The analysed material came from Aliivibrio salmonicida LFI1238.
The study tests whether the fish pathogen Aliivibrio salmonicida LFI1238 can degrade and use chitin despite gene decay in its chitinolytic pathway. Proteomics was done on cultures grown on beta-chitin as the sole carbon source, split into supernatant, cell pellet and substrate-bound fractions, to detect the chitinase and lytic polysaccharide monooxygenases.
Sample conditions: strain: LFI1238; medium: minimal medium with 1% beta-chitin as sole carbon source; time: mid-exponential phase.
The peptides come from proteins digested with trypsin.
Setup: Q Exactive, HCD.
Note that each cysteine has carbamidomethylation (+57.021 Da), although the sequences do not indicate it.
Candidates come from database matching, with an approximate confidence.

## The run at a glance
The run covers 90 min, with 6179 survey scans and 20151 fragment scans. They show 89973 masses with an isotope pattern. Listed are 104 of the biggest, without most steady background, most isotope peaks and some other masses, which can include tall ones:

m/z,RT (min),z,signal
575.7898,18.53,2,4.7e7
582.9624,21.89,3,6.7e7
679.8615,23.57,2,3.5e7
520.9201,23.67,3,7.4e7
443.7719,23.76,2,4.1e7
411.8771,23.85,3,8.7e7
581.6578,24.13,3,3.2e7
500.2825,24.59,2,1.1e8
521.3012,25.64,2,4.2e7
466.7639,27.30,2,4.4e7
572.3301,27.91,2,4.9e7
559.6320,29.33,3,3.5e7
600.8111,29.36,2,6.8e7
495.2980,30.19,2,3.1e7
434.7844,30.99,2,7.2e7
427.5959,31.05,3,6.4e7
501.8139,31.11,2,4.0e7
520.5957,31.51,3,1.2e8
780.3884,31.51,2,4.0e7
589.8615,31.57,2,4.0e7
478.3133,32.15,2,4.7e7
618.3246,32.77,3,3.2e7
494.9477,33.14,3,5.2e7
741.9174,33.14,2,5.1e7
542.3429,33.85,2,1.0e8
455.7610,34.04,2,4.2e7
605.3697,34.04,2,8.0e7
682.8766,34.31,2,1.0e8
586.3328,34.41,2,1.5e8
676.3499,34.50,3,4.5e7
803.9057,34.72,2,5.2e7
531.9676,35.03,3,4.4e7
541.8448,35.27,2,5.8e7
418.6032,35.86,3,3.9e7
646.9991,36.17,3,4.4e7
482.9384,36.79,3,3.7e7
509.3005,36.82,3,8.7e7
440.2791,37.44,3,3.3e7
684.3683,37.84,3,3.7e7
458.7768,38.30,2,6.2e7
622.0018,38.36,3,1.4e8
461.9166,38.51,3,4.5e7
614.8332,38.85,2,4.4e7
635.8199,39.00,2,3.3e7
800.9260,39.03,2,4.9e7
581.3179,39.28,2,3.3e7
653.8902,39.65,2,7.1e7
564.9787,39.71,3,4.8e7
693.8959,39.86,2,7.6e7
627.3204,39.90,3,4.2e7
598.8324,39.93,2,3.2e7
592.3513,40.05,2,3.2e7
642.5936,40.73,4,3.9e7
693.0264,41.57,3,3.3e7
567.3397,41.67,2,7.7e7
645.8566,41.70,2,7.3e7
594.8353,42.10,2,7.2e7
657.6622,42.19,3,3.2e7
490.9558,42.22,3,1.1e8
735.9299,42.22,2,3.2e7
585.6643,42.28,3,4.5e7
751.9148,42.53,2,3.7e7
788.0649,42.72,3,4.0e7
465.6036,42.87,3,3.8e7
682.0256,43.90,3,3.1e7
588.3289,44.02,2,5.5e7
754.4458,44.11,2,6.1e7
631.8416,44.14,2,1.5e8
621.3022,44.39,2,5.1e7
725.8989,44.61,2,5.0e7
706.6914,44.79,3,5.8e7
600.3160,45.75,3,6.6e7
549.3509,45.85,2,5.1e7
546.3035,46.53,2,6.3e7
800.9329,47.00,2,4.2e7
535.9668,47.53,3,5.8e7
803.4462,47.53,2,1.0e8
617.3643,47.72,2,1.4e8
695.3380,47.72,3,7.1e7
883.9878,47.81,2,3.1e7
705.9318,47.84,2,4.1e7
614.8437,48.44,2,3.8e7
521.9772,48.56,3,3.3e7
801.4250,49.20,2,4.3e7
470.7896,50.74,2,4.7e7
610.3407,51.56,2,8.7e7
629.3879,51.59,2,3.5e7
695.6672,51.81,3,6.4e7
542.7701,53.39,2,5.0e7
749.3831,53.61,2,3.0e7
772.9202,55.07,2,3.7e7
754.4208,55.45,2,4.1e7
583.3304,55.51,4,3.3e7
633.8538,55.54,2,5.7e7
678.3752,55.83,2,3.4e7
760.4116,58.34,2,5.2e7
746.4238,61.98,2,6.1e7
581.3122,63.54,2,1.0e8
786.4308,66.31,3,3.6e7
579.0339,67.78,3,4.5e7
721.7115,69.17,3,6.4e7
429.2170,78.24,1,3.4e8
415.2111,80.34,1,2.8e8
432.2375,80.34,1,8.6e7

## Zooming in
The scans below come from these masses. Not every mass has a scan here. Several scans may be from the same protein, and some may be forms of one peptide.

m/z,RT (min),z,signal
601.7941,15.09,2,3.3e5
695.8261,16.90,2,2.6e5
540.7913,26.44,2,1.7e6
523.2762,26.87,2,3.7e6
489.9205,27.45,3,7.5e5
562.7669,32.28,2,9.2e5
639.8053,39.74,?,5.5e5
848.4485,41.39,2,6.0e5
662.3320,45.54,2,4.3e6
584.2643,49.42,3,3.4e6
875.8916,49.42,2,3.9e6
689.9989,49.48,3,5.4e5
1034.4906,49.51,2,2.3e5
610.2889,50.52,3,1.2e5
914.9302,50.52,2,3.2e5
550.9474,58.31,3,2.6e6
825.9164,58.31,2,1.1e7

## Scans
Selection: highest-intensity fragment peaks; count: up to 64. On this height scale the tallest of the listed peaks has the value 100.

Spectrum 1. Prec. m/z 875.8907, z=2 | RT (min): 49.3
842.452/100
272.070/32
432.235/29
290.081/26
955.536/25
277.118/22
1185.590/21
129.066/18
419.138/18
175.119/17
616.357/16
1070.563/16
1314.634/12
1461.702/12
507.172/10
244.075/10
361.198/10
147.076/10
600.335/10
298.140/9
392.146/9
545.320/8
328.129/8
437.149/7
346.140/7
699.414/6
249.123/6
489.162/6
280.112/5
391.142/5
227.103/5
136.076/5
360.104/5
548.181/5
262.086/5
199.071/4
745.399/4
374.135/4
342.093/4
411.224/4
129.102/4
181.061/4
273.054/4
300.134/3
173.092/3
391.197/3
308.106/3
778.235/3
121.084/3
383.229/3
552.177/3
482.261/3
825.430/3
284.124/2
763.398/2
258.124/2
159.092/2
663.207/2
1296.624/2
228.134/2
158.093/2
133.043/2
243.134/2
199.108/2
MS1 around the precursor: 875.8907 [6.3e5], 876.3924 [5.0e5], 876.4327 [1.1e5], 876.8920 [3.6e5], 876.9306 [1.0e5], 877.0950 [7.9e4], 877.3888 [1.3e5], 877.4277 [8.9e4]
Peptide: ECFEDDLPEAIAWR 99%
Protein: asparagine synthase (glutamine-hydrolyzing) (asnB, B6EHL2)
Identified fragments: 175.12 y1 +R, 361.20 y2 +W, 432.24 y3 +A, 545.32 y4 +I, 616.36 y5 +A, 745.40 y6 +E, 842.45 y7 +P, 955.54 y8 +L, 1070.56 y9 +D, 1185.59 y10 +D, 1314.63 y11 +E, 1461.70 y12 +F, 290.08 b2 +EC, 437.15 b3 +F, 158.09 y1-NH3, 825.43 y7-NH3, 1296.62 y11-H2O, 272.07 b2-H2O, 419.14 b3-H2O, 548.18 b4-H2O, 663.21 b5-H2O, 778.24 b6-H2O, 262.09 a2, 199.11 internal-PE-CO, 227.10 internal-PE, 249.12 internal-FE-CO, 258.12 internal-AW, 277.12 internal-FE, 280.11 internal-CF-CO, 298.14 internal-PEA, 308.11 internal-CF, 342.09 internal-EDD-H2O, 360.10 internal-EDD, 374.14 internal-FED-H2O, 392.15 internal-FED, 411.22 internal-LPEA, 482.26 internal-PEAIA, 507.17 internal-FEDD, 552.18 internal-CFED, 133.04 immonium C(cam), 159.09 immonium W

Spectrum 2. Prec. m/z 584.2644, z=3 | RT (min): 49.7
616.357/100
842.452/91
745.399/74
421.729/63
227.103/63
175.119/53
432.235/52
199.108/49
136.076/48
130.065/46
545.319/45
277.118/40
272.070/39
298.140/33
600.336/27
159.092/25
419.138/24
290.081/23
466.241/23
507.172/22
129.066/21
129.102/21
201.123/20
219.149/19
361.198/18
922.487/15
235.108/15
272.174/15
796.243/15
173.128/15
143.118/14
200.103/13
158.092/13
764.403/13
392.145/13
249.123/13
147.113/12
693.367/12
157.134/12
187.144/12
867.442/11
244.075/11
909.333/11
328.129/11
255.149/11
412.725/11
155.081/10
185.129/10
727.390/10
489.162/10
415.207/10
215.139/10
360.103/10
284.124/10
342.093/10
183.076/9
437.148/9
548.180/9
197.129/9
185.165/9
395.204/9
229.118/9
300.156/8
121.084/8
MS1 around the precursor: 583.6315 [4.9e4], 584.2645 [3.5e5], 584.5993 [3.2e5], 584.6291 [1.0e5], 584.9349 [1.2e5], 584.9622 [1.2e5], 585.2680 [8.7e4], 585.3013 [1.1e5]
Same neutral mass as scan 1, at another charge and at about the same time. The peaks in common include that scan's b3, y1, y2, y3, y4, y5, y6 and y7.
Peptide: ECFEDDLPEAIAWR 99%
Protein: asparagine synthase (glutamine-hydrolyzing) (asnB, B6EHL2)
Identified fragments: 175.12 y1 +R, 361.20 y2 +W, 432.24 y3 +A, 545.32 y4 +I, 616.36 y5 +A, 745.40 y6 +E, 842.45 y7 +P, 421.73 y7²⁺, 290.08 b2 +EC, 437.15 b3 +F, 796.24 b6 +EDD, 909.33 b7 +L, 158.09 y1-NH3, 415.21 y3-NH3, 727.39 y6-H2O, 412.73 y7-H2O²⁺, 272.07 b2-H2O, 419.14 b3-H2O, 548.18 b4-H2O, 157.13 internal-AI-CO, 185.13 internal-AI, 199.11 internal-PE-CO, 201.12 internal-DL-CO, 227.10 internal-PE, 229.12 internal-DL, 249.12 internal-FE-CO, 277.12 internal-FE, 298.14 internal-PEA, 342.09 internal-EDD-H2O, 360.10 internal-EDD, 392.15 internal-FED, 507.17 internal-FEDD, 159.09 immonium W

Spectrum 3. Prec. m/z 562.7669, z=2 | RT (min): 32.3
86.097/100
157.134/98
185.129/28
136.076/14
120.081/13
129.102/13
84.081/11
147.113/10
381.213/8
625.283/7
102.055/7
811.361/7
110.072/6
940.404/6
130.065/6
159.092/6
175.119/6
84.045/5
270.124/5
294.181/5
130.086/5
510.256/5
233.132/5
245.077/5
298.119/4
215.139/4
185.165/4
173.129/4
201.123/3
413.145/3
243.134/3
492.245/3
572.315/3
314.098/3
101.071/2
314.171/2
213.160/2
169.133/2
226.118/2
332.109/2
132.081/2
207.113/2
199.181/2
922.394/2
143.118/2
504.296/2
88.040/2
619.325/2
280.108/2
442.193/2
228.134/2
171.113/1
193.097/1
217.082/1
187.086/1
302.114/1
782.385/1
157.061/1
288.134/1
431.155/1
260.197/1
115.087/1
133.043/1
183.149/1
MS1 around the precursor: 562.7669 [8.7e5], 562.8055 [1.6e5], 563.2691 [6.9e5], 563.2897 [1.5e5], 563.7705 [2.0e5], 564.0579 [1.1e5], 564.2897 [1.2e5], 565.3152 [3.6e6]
Peptide: AIEWDESFK 99%
Protein: asparagine synthase (glutamine-hydrolyzing) (asnB, B6EHL2)
Identified fragments: 147.11 y1 +K, 294.18 y2 +F, 381.21 y3 +S, 510.26 y4 +E, 625.28 y5 +D, 811.36 y6 +W, 940.40 y7 +E, 185.13 b2 +AI, 314.17 b3 +E, 129.10 y1-H2O, 130.09 y1-NH3, 492.25 y4-H2O, 922.39 y7-H2O, 157.13 a2, 215.14 internal-IE-CO, 217.08 internal-ES, 243.13 internal-IE, 245.08 internal-DE, 302.11 internal-WD, 314.10 internal-DES-H2O, 332.11 internal-DES, 413.15 internal-EWD-H2O, 431.16 internal-EWD, 84.05 immonium E-H2O, 84.08 immonium K-NH3, 86.10 immonium L/I, 88.04 immonium D, 102.06 immonium E, 120.08 immonium F, 159.09 immonium W

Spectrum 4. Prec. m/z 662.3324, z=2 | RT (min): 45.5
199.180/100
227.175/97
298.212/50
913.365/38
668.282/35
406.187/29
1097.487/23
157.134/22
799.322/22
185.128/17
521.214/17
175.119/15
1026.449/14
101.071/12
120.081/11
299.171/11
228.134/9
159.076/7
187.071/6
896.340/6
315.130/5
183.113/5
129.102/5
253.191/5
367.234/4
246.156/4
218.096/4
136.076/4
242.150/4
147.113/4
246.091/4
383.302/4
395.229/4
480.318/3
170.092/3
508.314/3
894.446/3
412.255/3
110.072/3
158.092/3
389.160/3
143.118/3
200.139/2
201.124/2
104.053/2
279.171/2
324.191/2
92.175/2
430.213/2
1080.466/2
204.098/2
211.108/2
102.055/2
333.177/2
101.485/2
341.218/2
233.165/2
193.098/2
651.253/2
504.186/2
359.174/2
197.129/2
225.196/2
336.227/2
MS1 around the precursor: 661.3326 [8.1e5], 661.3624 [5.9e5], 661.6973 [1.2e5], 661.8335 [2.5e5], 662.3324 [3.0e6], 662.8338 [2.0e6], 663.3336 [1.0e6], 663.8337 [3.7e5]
Peptide: LLALNMFDCAR 99%
Protein: asparagine synthase (glutamine-hydrolyzing) (asnB, B6EHL2)
Identified fragments: 175.12 y1 +R, 246.16 y2 +A, 406.19 y3 +C, 521.21 y4 +D, 668.28 y5 +F, 799.32 y6 +M, 913.37 y7 +N, 1026.45 y8 +L, 1097.49 y9 +A, 227.18 b2 +LL, 298.21 b3 +A, 158.09 y1-NH3, 389.16 y3-NH3, 504.19 y4-NH3, 651.25 y5-NH3, 896.34 y7-NH3, 1080.47 y9-NH3, 508.31 b5-NH3, 199.18 a2, 157.13 internal-LA-CO, 185.13 internal-LA, 200.14 internal-LN-CO, 218.10 internal-NM-CO, 228.13 internal-LN, 246.09 internal-NM, 299.17 internal-ALN, 359.17 internal-LNM, 412.26 internal-LALN, 430.21 internal-ALNM, 104.05 immonium M, 120.08 immonium F

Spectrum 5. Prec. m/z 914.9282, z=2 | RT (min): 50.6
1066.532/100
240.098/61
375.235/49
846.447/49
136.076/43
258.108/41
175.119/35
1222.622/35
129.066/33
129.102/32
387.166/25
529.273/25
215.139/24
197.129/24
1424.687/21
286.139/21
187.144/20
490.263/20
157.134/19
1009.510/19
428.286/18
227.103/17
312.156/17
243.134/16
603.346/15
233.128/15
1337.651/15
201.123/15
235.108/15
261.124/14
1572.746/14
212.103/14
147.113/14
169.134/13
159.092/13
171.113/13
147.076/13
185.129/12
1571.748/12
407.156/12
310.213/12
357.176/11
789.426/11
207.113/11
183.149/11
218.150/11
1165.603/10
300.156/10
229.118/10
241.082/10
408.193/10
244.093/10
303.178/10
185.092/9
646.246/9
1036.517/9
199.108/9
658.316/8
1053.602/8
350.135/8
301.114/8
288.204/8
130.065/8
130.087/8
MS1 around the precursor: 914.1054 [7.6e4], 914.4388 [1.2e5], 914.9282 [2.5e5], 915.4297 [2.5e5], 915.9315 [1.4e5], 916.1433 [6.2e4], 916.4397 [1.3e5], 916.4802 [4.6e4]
Peptide: EQFSDGVGYGWIDSLR 99%
Protein: asparagine synthase (glutamine-hydrolyzing) (asnB, B6EHL2)
Identified fragments: 175.12 y1 +R, 288.20 y2 +L, 375.24 y3 +S, 490.26 y4 +D, 603.35 y5 +I, 789.43 y6 +W, 846.45 y7 +G, 1009.51 y8 +Y, 1066.53 y9 +G, 1165.60 y10 +V, 1222.62 y11 +G, 1337.65 y12 +D, 1424.69 y13 +S, 1571.75 y14 +F, 258.11 b2 +EQ, 240.10 b2-H2O, 241.08 b2-NH3, 387.17 b3-H2O, 646.25 b6-H2O, 201.12 internal-SL, 207.11 internal-FS-CO, 229.12 internal-ID, 235.11 internal-FS, 350.14 internal-FSD, 407.16 internal-FSDG, 136.08 immonium Y, 159.09 immonium W, 1572.75 y14+i

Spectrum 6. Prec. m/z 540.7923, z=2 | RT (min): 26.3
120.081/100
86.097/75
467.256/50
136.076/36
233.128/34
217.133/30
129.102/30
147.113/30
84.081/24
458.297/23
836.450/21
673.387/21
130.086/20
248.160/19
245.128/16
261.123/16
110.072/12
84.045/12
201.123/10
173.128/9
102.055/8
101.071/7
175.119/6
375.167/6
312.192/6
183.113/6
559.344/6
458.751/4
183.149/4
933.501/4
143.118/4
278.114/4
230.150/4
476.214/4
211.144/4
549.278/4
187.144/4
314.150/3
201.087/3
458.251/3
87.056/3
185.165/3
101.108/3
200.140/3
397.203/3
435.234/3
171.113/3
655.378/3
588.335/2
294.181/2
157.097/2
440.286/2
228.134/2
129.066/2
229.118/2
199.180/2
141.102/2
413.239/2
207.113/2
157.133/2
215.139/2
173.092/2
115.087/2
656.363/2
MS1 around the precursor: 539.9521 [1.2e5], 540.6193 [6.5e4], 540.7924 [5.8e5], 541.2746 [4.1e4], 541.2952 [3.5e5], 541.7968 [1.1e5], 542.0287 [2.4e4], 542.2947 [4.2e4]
Peptide: FPYNTPLTK 99%
Protein: asparagine synthase (glutamine-hydrolyzing) (asnB, B6EHL2)
Identified fragments: 147.11 y1 +K, 248.16 y2 +T, 458.30 y4 +PL, 559.34 y5 +T, 673.39 y6 +N, 836.45 y7 +Y, 933.50 y8 +P, 467.26 y8²⁺, 245.13 b2 +FP, 129.10 y1-H2O, 130.09 y1-NH3, 230.15 y2-H2O, 440.29 y4-H2O, 655.38 y6-H2O, 656.36 y6-NH3, 458.25 y8-H2O²⁺, 217.13 a2, 183.15 internal-PL-CO, 187.14 internal-LT-CO, 211.14 internal-PL, 215.14 internal-LT, 233.13 internal-PY-CO, 261.12 internal-PY, 278.11 internal-YN, 294.18 internal-TPL-H2O, 312.19 internal-TPL, 375.17 internal-PYN, 413.24 internal-TPLT, 476.21 internal-PYNT, 84.08 immonium K-NH3, 86.10 immonium L/I, 87.06 immonium N, 101.11 immonium K, 120.08 immonium F, 136.08 immonium Y

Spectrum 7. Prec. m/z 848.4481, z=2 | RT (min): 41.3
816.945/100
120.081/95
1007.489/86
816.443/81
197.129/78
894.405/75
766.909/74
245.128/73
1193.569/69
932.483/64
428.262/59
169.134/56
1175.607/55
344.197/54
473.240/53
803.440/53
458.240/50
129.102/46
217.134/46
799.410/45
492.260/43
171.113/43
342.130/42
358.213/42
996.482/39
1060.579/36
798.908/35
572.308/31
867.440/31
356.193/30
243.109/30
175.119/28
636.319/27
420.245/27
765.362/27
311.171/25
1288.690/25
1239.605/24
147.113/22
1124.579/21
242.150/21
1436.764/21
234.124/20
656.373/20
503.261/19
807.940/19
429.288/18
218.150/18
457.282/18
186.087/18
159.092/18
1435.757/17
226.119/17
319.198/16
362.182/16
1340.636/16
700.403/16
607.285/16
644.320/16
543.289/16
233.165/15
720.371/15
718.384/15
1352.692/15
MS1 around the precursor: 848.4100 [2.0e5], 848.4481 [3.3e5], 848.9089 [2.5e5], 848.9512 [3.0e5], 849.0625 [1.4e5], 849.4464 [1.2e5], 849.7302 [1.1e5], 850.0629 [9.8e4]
Peptide: VPFLDKEFIDVAM[Oxidation]R 90%
Protein: asparagine synthase (glutamine-hydrolyzing) (asnB, B6EHL2)
Identified fragments: 175.12 y1 +R, 492.26 y4 +VAM[Oxidation], 607.29 y5 +D, 720.37 y6 +I, 867.44 y7 +F, 996.48 y8 +E, 1124.58 y9 +K, 1239.61 y10 +D, 1352.69 y11 +L, 798.91 y13²⁺ +PF, 197.13 b2 +VP, 344.20 b3 +F, 457.28 b4 +L, 572.31 b5 +D, 700.40 b6 +K, 428.26 y4-CH4SO, 543.29 y5-CH4SO, 656.37 y6-CH4SO, 803.44 y7-CH4SO, 932.48 y8-CH4SO, 1060.58 y9-CH4SO, 1175.61 y10-CH4SO, 1288.69 y11-CH4SO, 1435.76 y12-CH4SO, 766.91 y13-CH4SO²⁺, 169.13 a2, 429.29 a4, 816.44 parent-CH4SO²⁺, 358.21 internal-PFL, 473.24 internal-PFLD, 120.08 immonium F, 799.41 y13²⁺+i, 816.95 parent-CH4SO²⁺+i, 1436.76 y12-CH4SO+i
Probably co-isolated: LGANFWIEETDTTAK (2+), giving 147.11 y1, 171.11 b2, 218.15 y2, 242.15 b3, 319.20 y3, 356.19 b4, 420.25 y4, 503.26 b5, 636.32 y6, 765.36 y7, 894.41 y8, 1007.49 y9, 1193.57 y10, 1340.64 y11

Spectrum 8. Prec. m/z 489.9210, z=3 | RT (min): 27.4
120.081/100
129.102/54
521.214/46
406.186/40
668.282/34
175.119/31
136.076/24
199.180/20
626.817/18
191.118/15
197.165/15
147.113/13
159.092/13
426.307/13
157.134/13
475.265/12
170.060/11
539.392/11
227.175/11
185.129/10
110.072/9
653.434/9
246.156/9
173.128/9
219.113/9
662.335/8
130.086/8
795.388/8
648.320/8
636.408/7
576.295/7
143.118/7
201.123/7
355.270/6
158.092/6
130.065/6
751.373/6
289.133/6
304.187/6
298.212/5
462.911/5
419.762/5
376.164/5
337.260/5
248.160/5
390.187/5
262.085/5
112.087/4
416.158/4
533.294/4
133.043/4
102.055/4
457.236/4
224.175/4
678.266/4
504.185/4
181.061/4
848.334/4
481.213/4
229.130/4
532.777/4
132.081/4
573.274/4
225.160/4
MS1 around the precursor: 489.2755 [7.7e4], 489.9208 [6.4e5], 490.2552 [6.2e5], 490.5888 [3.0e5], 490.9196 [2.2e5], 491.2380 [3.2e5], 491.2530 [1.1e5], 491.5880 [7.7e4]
Relative to scan 4, the neutral mass is about 144.09 Da heavier. Recurring here: that scan's y1, y2, y3, y4 and y5.
Peptide: KLLALNM[Oxidation]FDCAR 99%
Protein: asparagine synthase (glutamine-hydrolyzing) (asnB, B6EHL2)
Identified fragments: 175.12 y1 +R, 246.16 y2 +A, 406.19 y3 +C, 521.21 y4 +D, 668.28 y5 +F, 355.27 b3 +KLL, 426.31 b4 +A, 539.39 b5 +L, 653.43 b6 +N, 158.09 y1-NH3, 229.13 y2-NH3, 504.19 y4-NH3, 224.18 b2-H2O, 225.16 b2-NH3, 337.26 b3-H2O, 636.41 b6-NH3, 157.13 internal-LA-CO, 185.13 internal-LA, 199.18 internal-LL-CO, 227.18 internal-LL, 262.09 internal-NM[Oxidation], 298.21 internal-LLA, 112.09 immonium R-NH3, 120.08 immonium F, 133.04 immonium C(cam)

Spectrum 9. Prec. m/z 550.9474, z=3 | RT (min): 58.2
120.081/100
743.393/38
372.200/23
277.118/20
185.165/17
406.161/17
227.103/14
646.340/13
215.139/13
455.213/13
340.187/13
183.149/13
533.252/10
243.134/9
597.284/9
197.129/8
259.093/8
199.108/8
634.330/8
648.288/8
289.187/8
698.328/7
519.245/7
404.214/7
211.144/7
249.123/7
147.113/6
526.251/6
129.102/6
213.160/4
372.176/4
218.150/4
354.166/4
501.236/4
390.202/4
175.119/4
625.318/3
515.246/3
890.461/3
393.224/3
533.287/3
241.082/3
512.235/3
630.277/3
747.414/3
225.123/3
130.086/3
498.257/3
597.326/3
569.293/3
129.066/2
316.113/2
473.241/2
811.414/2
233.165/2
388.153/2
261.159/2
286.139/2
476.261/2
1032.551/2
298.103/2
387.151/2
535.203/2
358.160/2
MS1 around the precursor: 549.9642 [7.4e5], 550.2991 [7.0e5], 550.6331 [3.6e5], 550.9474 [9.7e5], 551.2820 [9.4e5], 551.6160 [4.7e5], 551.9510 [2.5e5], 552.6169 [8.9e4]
Peptide: EIFEELFPLEDAAK 99%
Protein: asparagine synthase (glutamine-hydrolyzing) (asnB, B6EHL2)
Identified fragments: 147.11 y1 +K, 218.15 y2 +A, 289.19 y3 +A, 404.21 y4 +D, 533.25 y5 +E, 646.34 y6 +L, 743.39 y7 +P, 372.20 y7²⁺, 890.46 y8 +F, 243.13 b2 +EI, 390.20 b3 +F, 519.25 b4 +E, 648.29 b5 +E, 129.10 y1-H2O, 130.09 y1-NH3, 515.25 y5-H2O, 225.12 b2-H2O, 501.24 b4-H2O, 630.28 b5-H2O, 215.14 a2, 183.15 internal-PL-CO, 211.14 internal-PL, 233.17 internal-IF-CO, 241.08 internal-EE-H2O, 249.12 internal-FE-CO, 259.09 internal-EE, 261.16 internal-IF, 277.12 internal-FE, 298.10 internal-EDA-H2O, 316.11 internal-EDA, 340.19 internal-PLE, 354.17 internal-EEL-H2O, 358.16 internal-LED, 372.18 internal-EEL, 387.15 internal-EDAA, 388.15 internal-FEE-H2O, 406.16 internal-FEE, 455.21 internal-PLED, 526.25 internal-PLEDA, 597.28 internal-PLEDAA, 120.08 immonium F

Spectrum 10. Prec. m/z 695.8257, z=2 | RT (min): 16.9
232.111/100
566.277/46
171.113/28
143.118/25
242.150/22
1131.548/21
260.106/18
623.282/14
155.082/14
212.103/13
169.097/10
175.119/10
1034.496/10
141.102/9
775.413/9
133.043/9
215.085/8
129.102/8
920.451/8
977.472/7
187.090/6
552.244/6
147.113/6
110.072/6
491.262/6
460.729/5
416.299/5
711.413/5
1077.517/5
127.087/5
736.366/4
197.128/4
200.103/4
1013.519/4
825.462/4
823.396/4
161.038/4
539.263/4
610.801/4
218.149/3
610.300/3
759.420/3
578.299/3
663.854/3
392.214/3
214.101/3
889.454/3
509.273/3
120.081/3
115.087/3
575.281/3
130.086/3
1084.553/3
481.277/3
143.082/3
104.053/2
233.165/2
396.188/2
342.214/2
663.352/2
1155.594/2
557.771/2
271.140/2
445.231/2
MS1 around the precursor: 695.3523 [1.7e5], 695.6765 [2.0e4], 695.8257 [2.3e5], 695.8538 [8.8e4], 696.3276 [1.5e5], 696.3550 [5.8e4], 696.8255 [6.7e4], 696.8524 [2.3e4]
Peptide: CVPGGPSIACSSAK 99%
Protein: asparagine synthase (glutamine-hydrolyzing) (asnB, B6EHL2)
Identified fragments: 147.11 y1 +K, 218.15 y2 +A, 392.21 y4 +SS, 552.24 y5 +C, 623.28 y6 +A, 736.37 y7 +I, 823.40 y8 +S, 920.45 y9 +P, 460.73 y9²⁺, 977.47 y10 +G, 1034.50 y11 +G, 1131.55 y12 +P, 566.28 y12²⁺, 260.11 b2 +CV, 129.10 y1-H2O, 130.09 y1-NH3, 133.04 a1, 232.11 a2, 127.09 internal-PG-CO, 155.08 internal-PG, 197.13 internal-VP, 212.10 internal-PGG, 396.19 internal-PGGPS, 509.27 internal-PGGPSI
Probably co-isolated: AVAAGM[Oxidation]NPMDLKR (2+), giving 171.11 b2, 175.12 y1, 242.15 b3, 416.30 y3, 759.42 y6, 1077.52 y9

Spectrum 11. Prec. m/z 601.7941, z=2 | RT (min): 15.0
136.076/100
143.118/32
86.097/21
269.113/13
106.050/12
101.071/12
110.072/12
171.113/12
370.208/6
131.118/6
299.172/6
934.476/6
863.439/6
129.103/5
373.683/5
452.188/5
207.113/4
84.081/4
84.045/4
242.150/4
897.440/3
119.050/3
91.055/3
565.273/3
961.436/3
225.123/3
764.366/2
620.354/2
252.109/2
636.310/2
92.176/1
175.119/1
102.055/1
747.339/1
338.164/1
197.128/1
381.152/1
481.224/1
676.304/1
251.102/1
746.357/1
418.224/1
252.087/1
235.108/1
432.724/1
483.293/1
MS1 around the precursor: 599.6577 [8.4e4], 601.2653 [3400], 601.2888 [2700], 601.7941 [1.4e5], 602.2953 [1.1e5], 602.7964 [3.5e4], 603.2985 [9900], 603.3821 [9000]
Peptide: AVQAIHNEAYS 99%
Protein: asparagine synthase (glutamine-hydrolyzing) (asnB, B6EHL2)
Identified fragments: 106.05 y1 +S, 269.11 y2 +Y, 171.11 b2 +AV, 299.17 b3 +Q, 370.21 b4 +A, 483.29 b5 +I, 620.35 b6 +H, 863.44 b8 +NE, 934.48 b9 +A, 251.10 y2-H2O, 143.12 a2, 207.11 internal-AY-CO, 235.11 internal-AY, 252.11 internal-HN, 381.15 internal-HNE, 452.19 internal-HNEA, 84.05 immonium E-H2O, 86.10 immonium L/I, 101.07 immonium Q, 102.06 immonium E, 110.07 immonium H, 136.08 immonium Y

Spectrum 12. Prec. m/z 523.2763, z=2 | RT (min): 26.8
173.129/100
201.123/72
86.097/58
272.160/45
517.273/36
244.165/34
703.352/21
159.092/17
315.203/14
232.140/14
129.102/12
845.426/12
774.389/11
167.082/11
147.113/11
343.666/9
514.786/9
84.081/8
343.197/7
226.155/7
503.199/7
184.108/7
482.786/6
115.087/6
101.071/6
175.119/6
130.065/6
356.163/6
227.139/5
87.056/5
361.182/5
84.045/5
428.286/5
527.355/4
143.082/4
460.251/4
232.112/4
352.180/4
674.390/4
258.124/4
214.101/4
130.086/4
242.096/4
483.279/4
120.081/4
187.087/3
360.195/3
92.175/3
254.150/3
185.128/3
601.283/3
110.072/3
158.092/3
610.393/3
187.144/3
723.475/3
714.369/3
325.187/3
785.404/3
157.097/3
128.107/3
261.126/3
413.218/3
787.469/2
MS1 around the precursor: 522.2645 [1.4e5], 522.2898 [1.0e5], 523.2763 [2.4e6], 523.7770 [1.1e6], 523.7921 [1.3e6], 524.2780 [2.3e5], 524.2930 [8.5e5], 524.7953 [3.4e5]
Peptide: SLAAWGVEGR 99%
Protein: asparagine synthase (glutamine-hydrolyzing) (asnB, B6EHL2)
Identified fragments: 175.12 y1 +R, 232.14 y2 +G, 361.18 y3 +E, 460.25 y4 +V, 517.27 y5 +G, 703.35 y6 +W, 352.18 y6²⁺, 774.39 y7 +A, 845.43 y8 +A, 201.12 b2 +SL, 272.16 b3 +A, 343.20 b4 +A, 158.09 y1-NH3, 343.67 y6-NH3²⁺, 254.15 b3-H2O, 325.19 b4-H2O, 173.13 a2, 244.17 a3, 115.09 internal-AA-CO, 129.10 internal-GV-CO, 143.08 internal-AA, 157.10 internal-GV, 185.13 internal-LA, 258.12 internal-AW, 84.05 immonium E-H2O, 86.10 immonium L/I, 159.09 immonium W
Probably co-isolated: QMIM[Oxidation]VLAPK (2+), giving 147.11 y1, 315.20 y3, 428.29 y4, 527.36 y5, 674.39 y6, 787.47 y7

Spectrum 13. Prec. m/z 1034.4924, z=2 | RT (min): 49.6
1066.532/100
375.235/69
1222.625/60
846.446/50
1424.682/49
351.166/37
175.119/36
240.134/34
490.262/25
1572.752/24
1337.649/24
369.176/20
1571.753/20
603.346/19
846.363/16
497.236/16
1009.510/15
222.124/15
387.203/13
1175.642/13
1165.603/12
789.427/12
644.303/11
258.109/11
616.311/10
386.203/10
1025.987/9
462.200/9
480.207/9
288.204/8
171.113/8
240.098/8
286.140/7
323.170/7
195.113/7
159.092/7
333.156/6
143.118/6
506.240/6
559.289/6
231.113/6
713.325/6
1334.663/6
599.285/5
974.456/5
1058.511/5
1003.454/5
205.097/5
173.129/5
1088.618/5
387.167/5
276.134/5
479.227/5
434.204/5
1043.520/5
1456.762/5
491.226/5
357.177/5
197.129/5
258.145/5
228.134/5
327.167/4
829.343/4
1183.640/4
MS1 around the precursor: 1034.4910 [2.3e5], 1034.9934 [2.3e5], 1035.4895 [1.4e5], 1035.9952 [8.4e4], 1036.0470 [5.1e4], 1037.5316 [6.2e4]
Against scan 5, this peptide measures about 239.13 Da heavier. Shared peaks include scan 5's y7, y8, y9, y10, y11, y12, y13 and y14. Moved by the same mass: scan 5's b2 to 497.24 (b4 here).
Peptide: [Gln->pyro-Glu]-QKEQFSDGVGYGWIDSLR 99%
Protein: asparagine synthase (glutamine-hydrolyzing) (asnB, B6EHL2)
Identified fragments: 175.12 y1 +R, 288.20 y2 +L, 375.24 y3 +S, 490.26 y4 +D, 603.35 y5 +I, 789.43 y6 +W, 846.45 y7 +G, 1009.51 y8 +Y, 1066.53 y9 +G, 1165.60 y10 +V, 1222.63 y11 +G, 1337.65 y12 +D, 1424.68 y13 +S, 1571.75 y14 +F, 240.13 b2 +[Gln->pyro-Glu]-QK, 369.18 b3 +E, 497.24 b4 +Q, 644.30 b5 +F, 846.36 b7 +SD, 222.12 b2-H2O, 351.17 b3-H2O, 479.23 b4-H2O, 480.21 b4-NH3, 713.33 b6-H2O, 829.34 b7-NH3, 616.31 a5, 1025.99 parent-NH3²⁺, 240.10 internal-EQ-H2O, 258.11 internal-EQ, 258.15 internal-KE, 276.13 internal-QF, 386.20 internal-KEQ, 159.09 immonium W, 1572.75 y14+i

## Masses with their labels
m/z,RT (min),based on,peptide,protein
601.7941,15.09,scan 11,AVQAIHNEAYS,asnB
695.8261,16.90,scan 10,CVPGGPSIACSSAK,asnB
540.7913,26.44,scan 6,FPYNTPLTK,asnB
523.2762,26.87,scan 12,SLAAWGVEGR,asnB
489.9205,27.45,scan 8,KLLALNM[Oxidation]FDCAR,asnB
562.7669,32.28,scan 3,AIEWDESFK,asnB
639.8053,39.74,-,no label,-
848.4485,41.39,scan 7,VPFLDKEFIDVAM[Oxidation]R,asnB
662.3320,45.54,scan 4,LLALNMFDCAR,asnB
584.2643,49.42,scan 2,ECFEDDLPEAIAWR,asnB
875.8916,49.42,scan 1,ECFEDDLPEAIAWR,asnB
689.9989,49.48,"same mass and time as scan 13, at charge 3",[Gln->pyro-Glu]-QKEQFSDGVGYGWIDSLR,asnB
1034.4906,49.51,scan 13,[Gln->pyro-Glu]-QKEQFSDGVGYGWIDSLR,asnB
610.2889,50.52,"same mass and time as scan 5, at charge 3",EQFSDGVGYGWIDSLR,asnB
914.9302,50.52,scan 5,EQFSDGVGYGWIDSLR,asnB
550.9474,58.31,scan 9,EIFEELFPLEDAAK,asnB
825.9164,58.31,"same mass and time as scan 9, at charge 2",EIFEELFPLEDAAK,asnB

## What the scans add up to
- Scans 1, 2, 3, 4, 5, 6, 7, 8, 9, 10, 11, 12 and 13: 12 peptides of asparagine synthase (glutamine-hydrolyzing) (asnB, B6EHL2). These scans cover residues 377-388, 392-415, 435-466, 485-493, 500-536 and 545-555 of its 555 residues.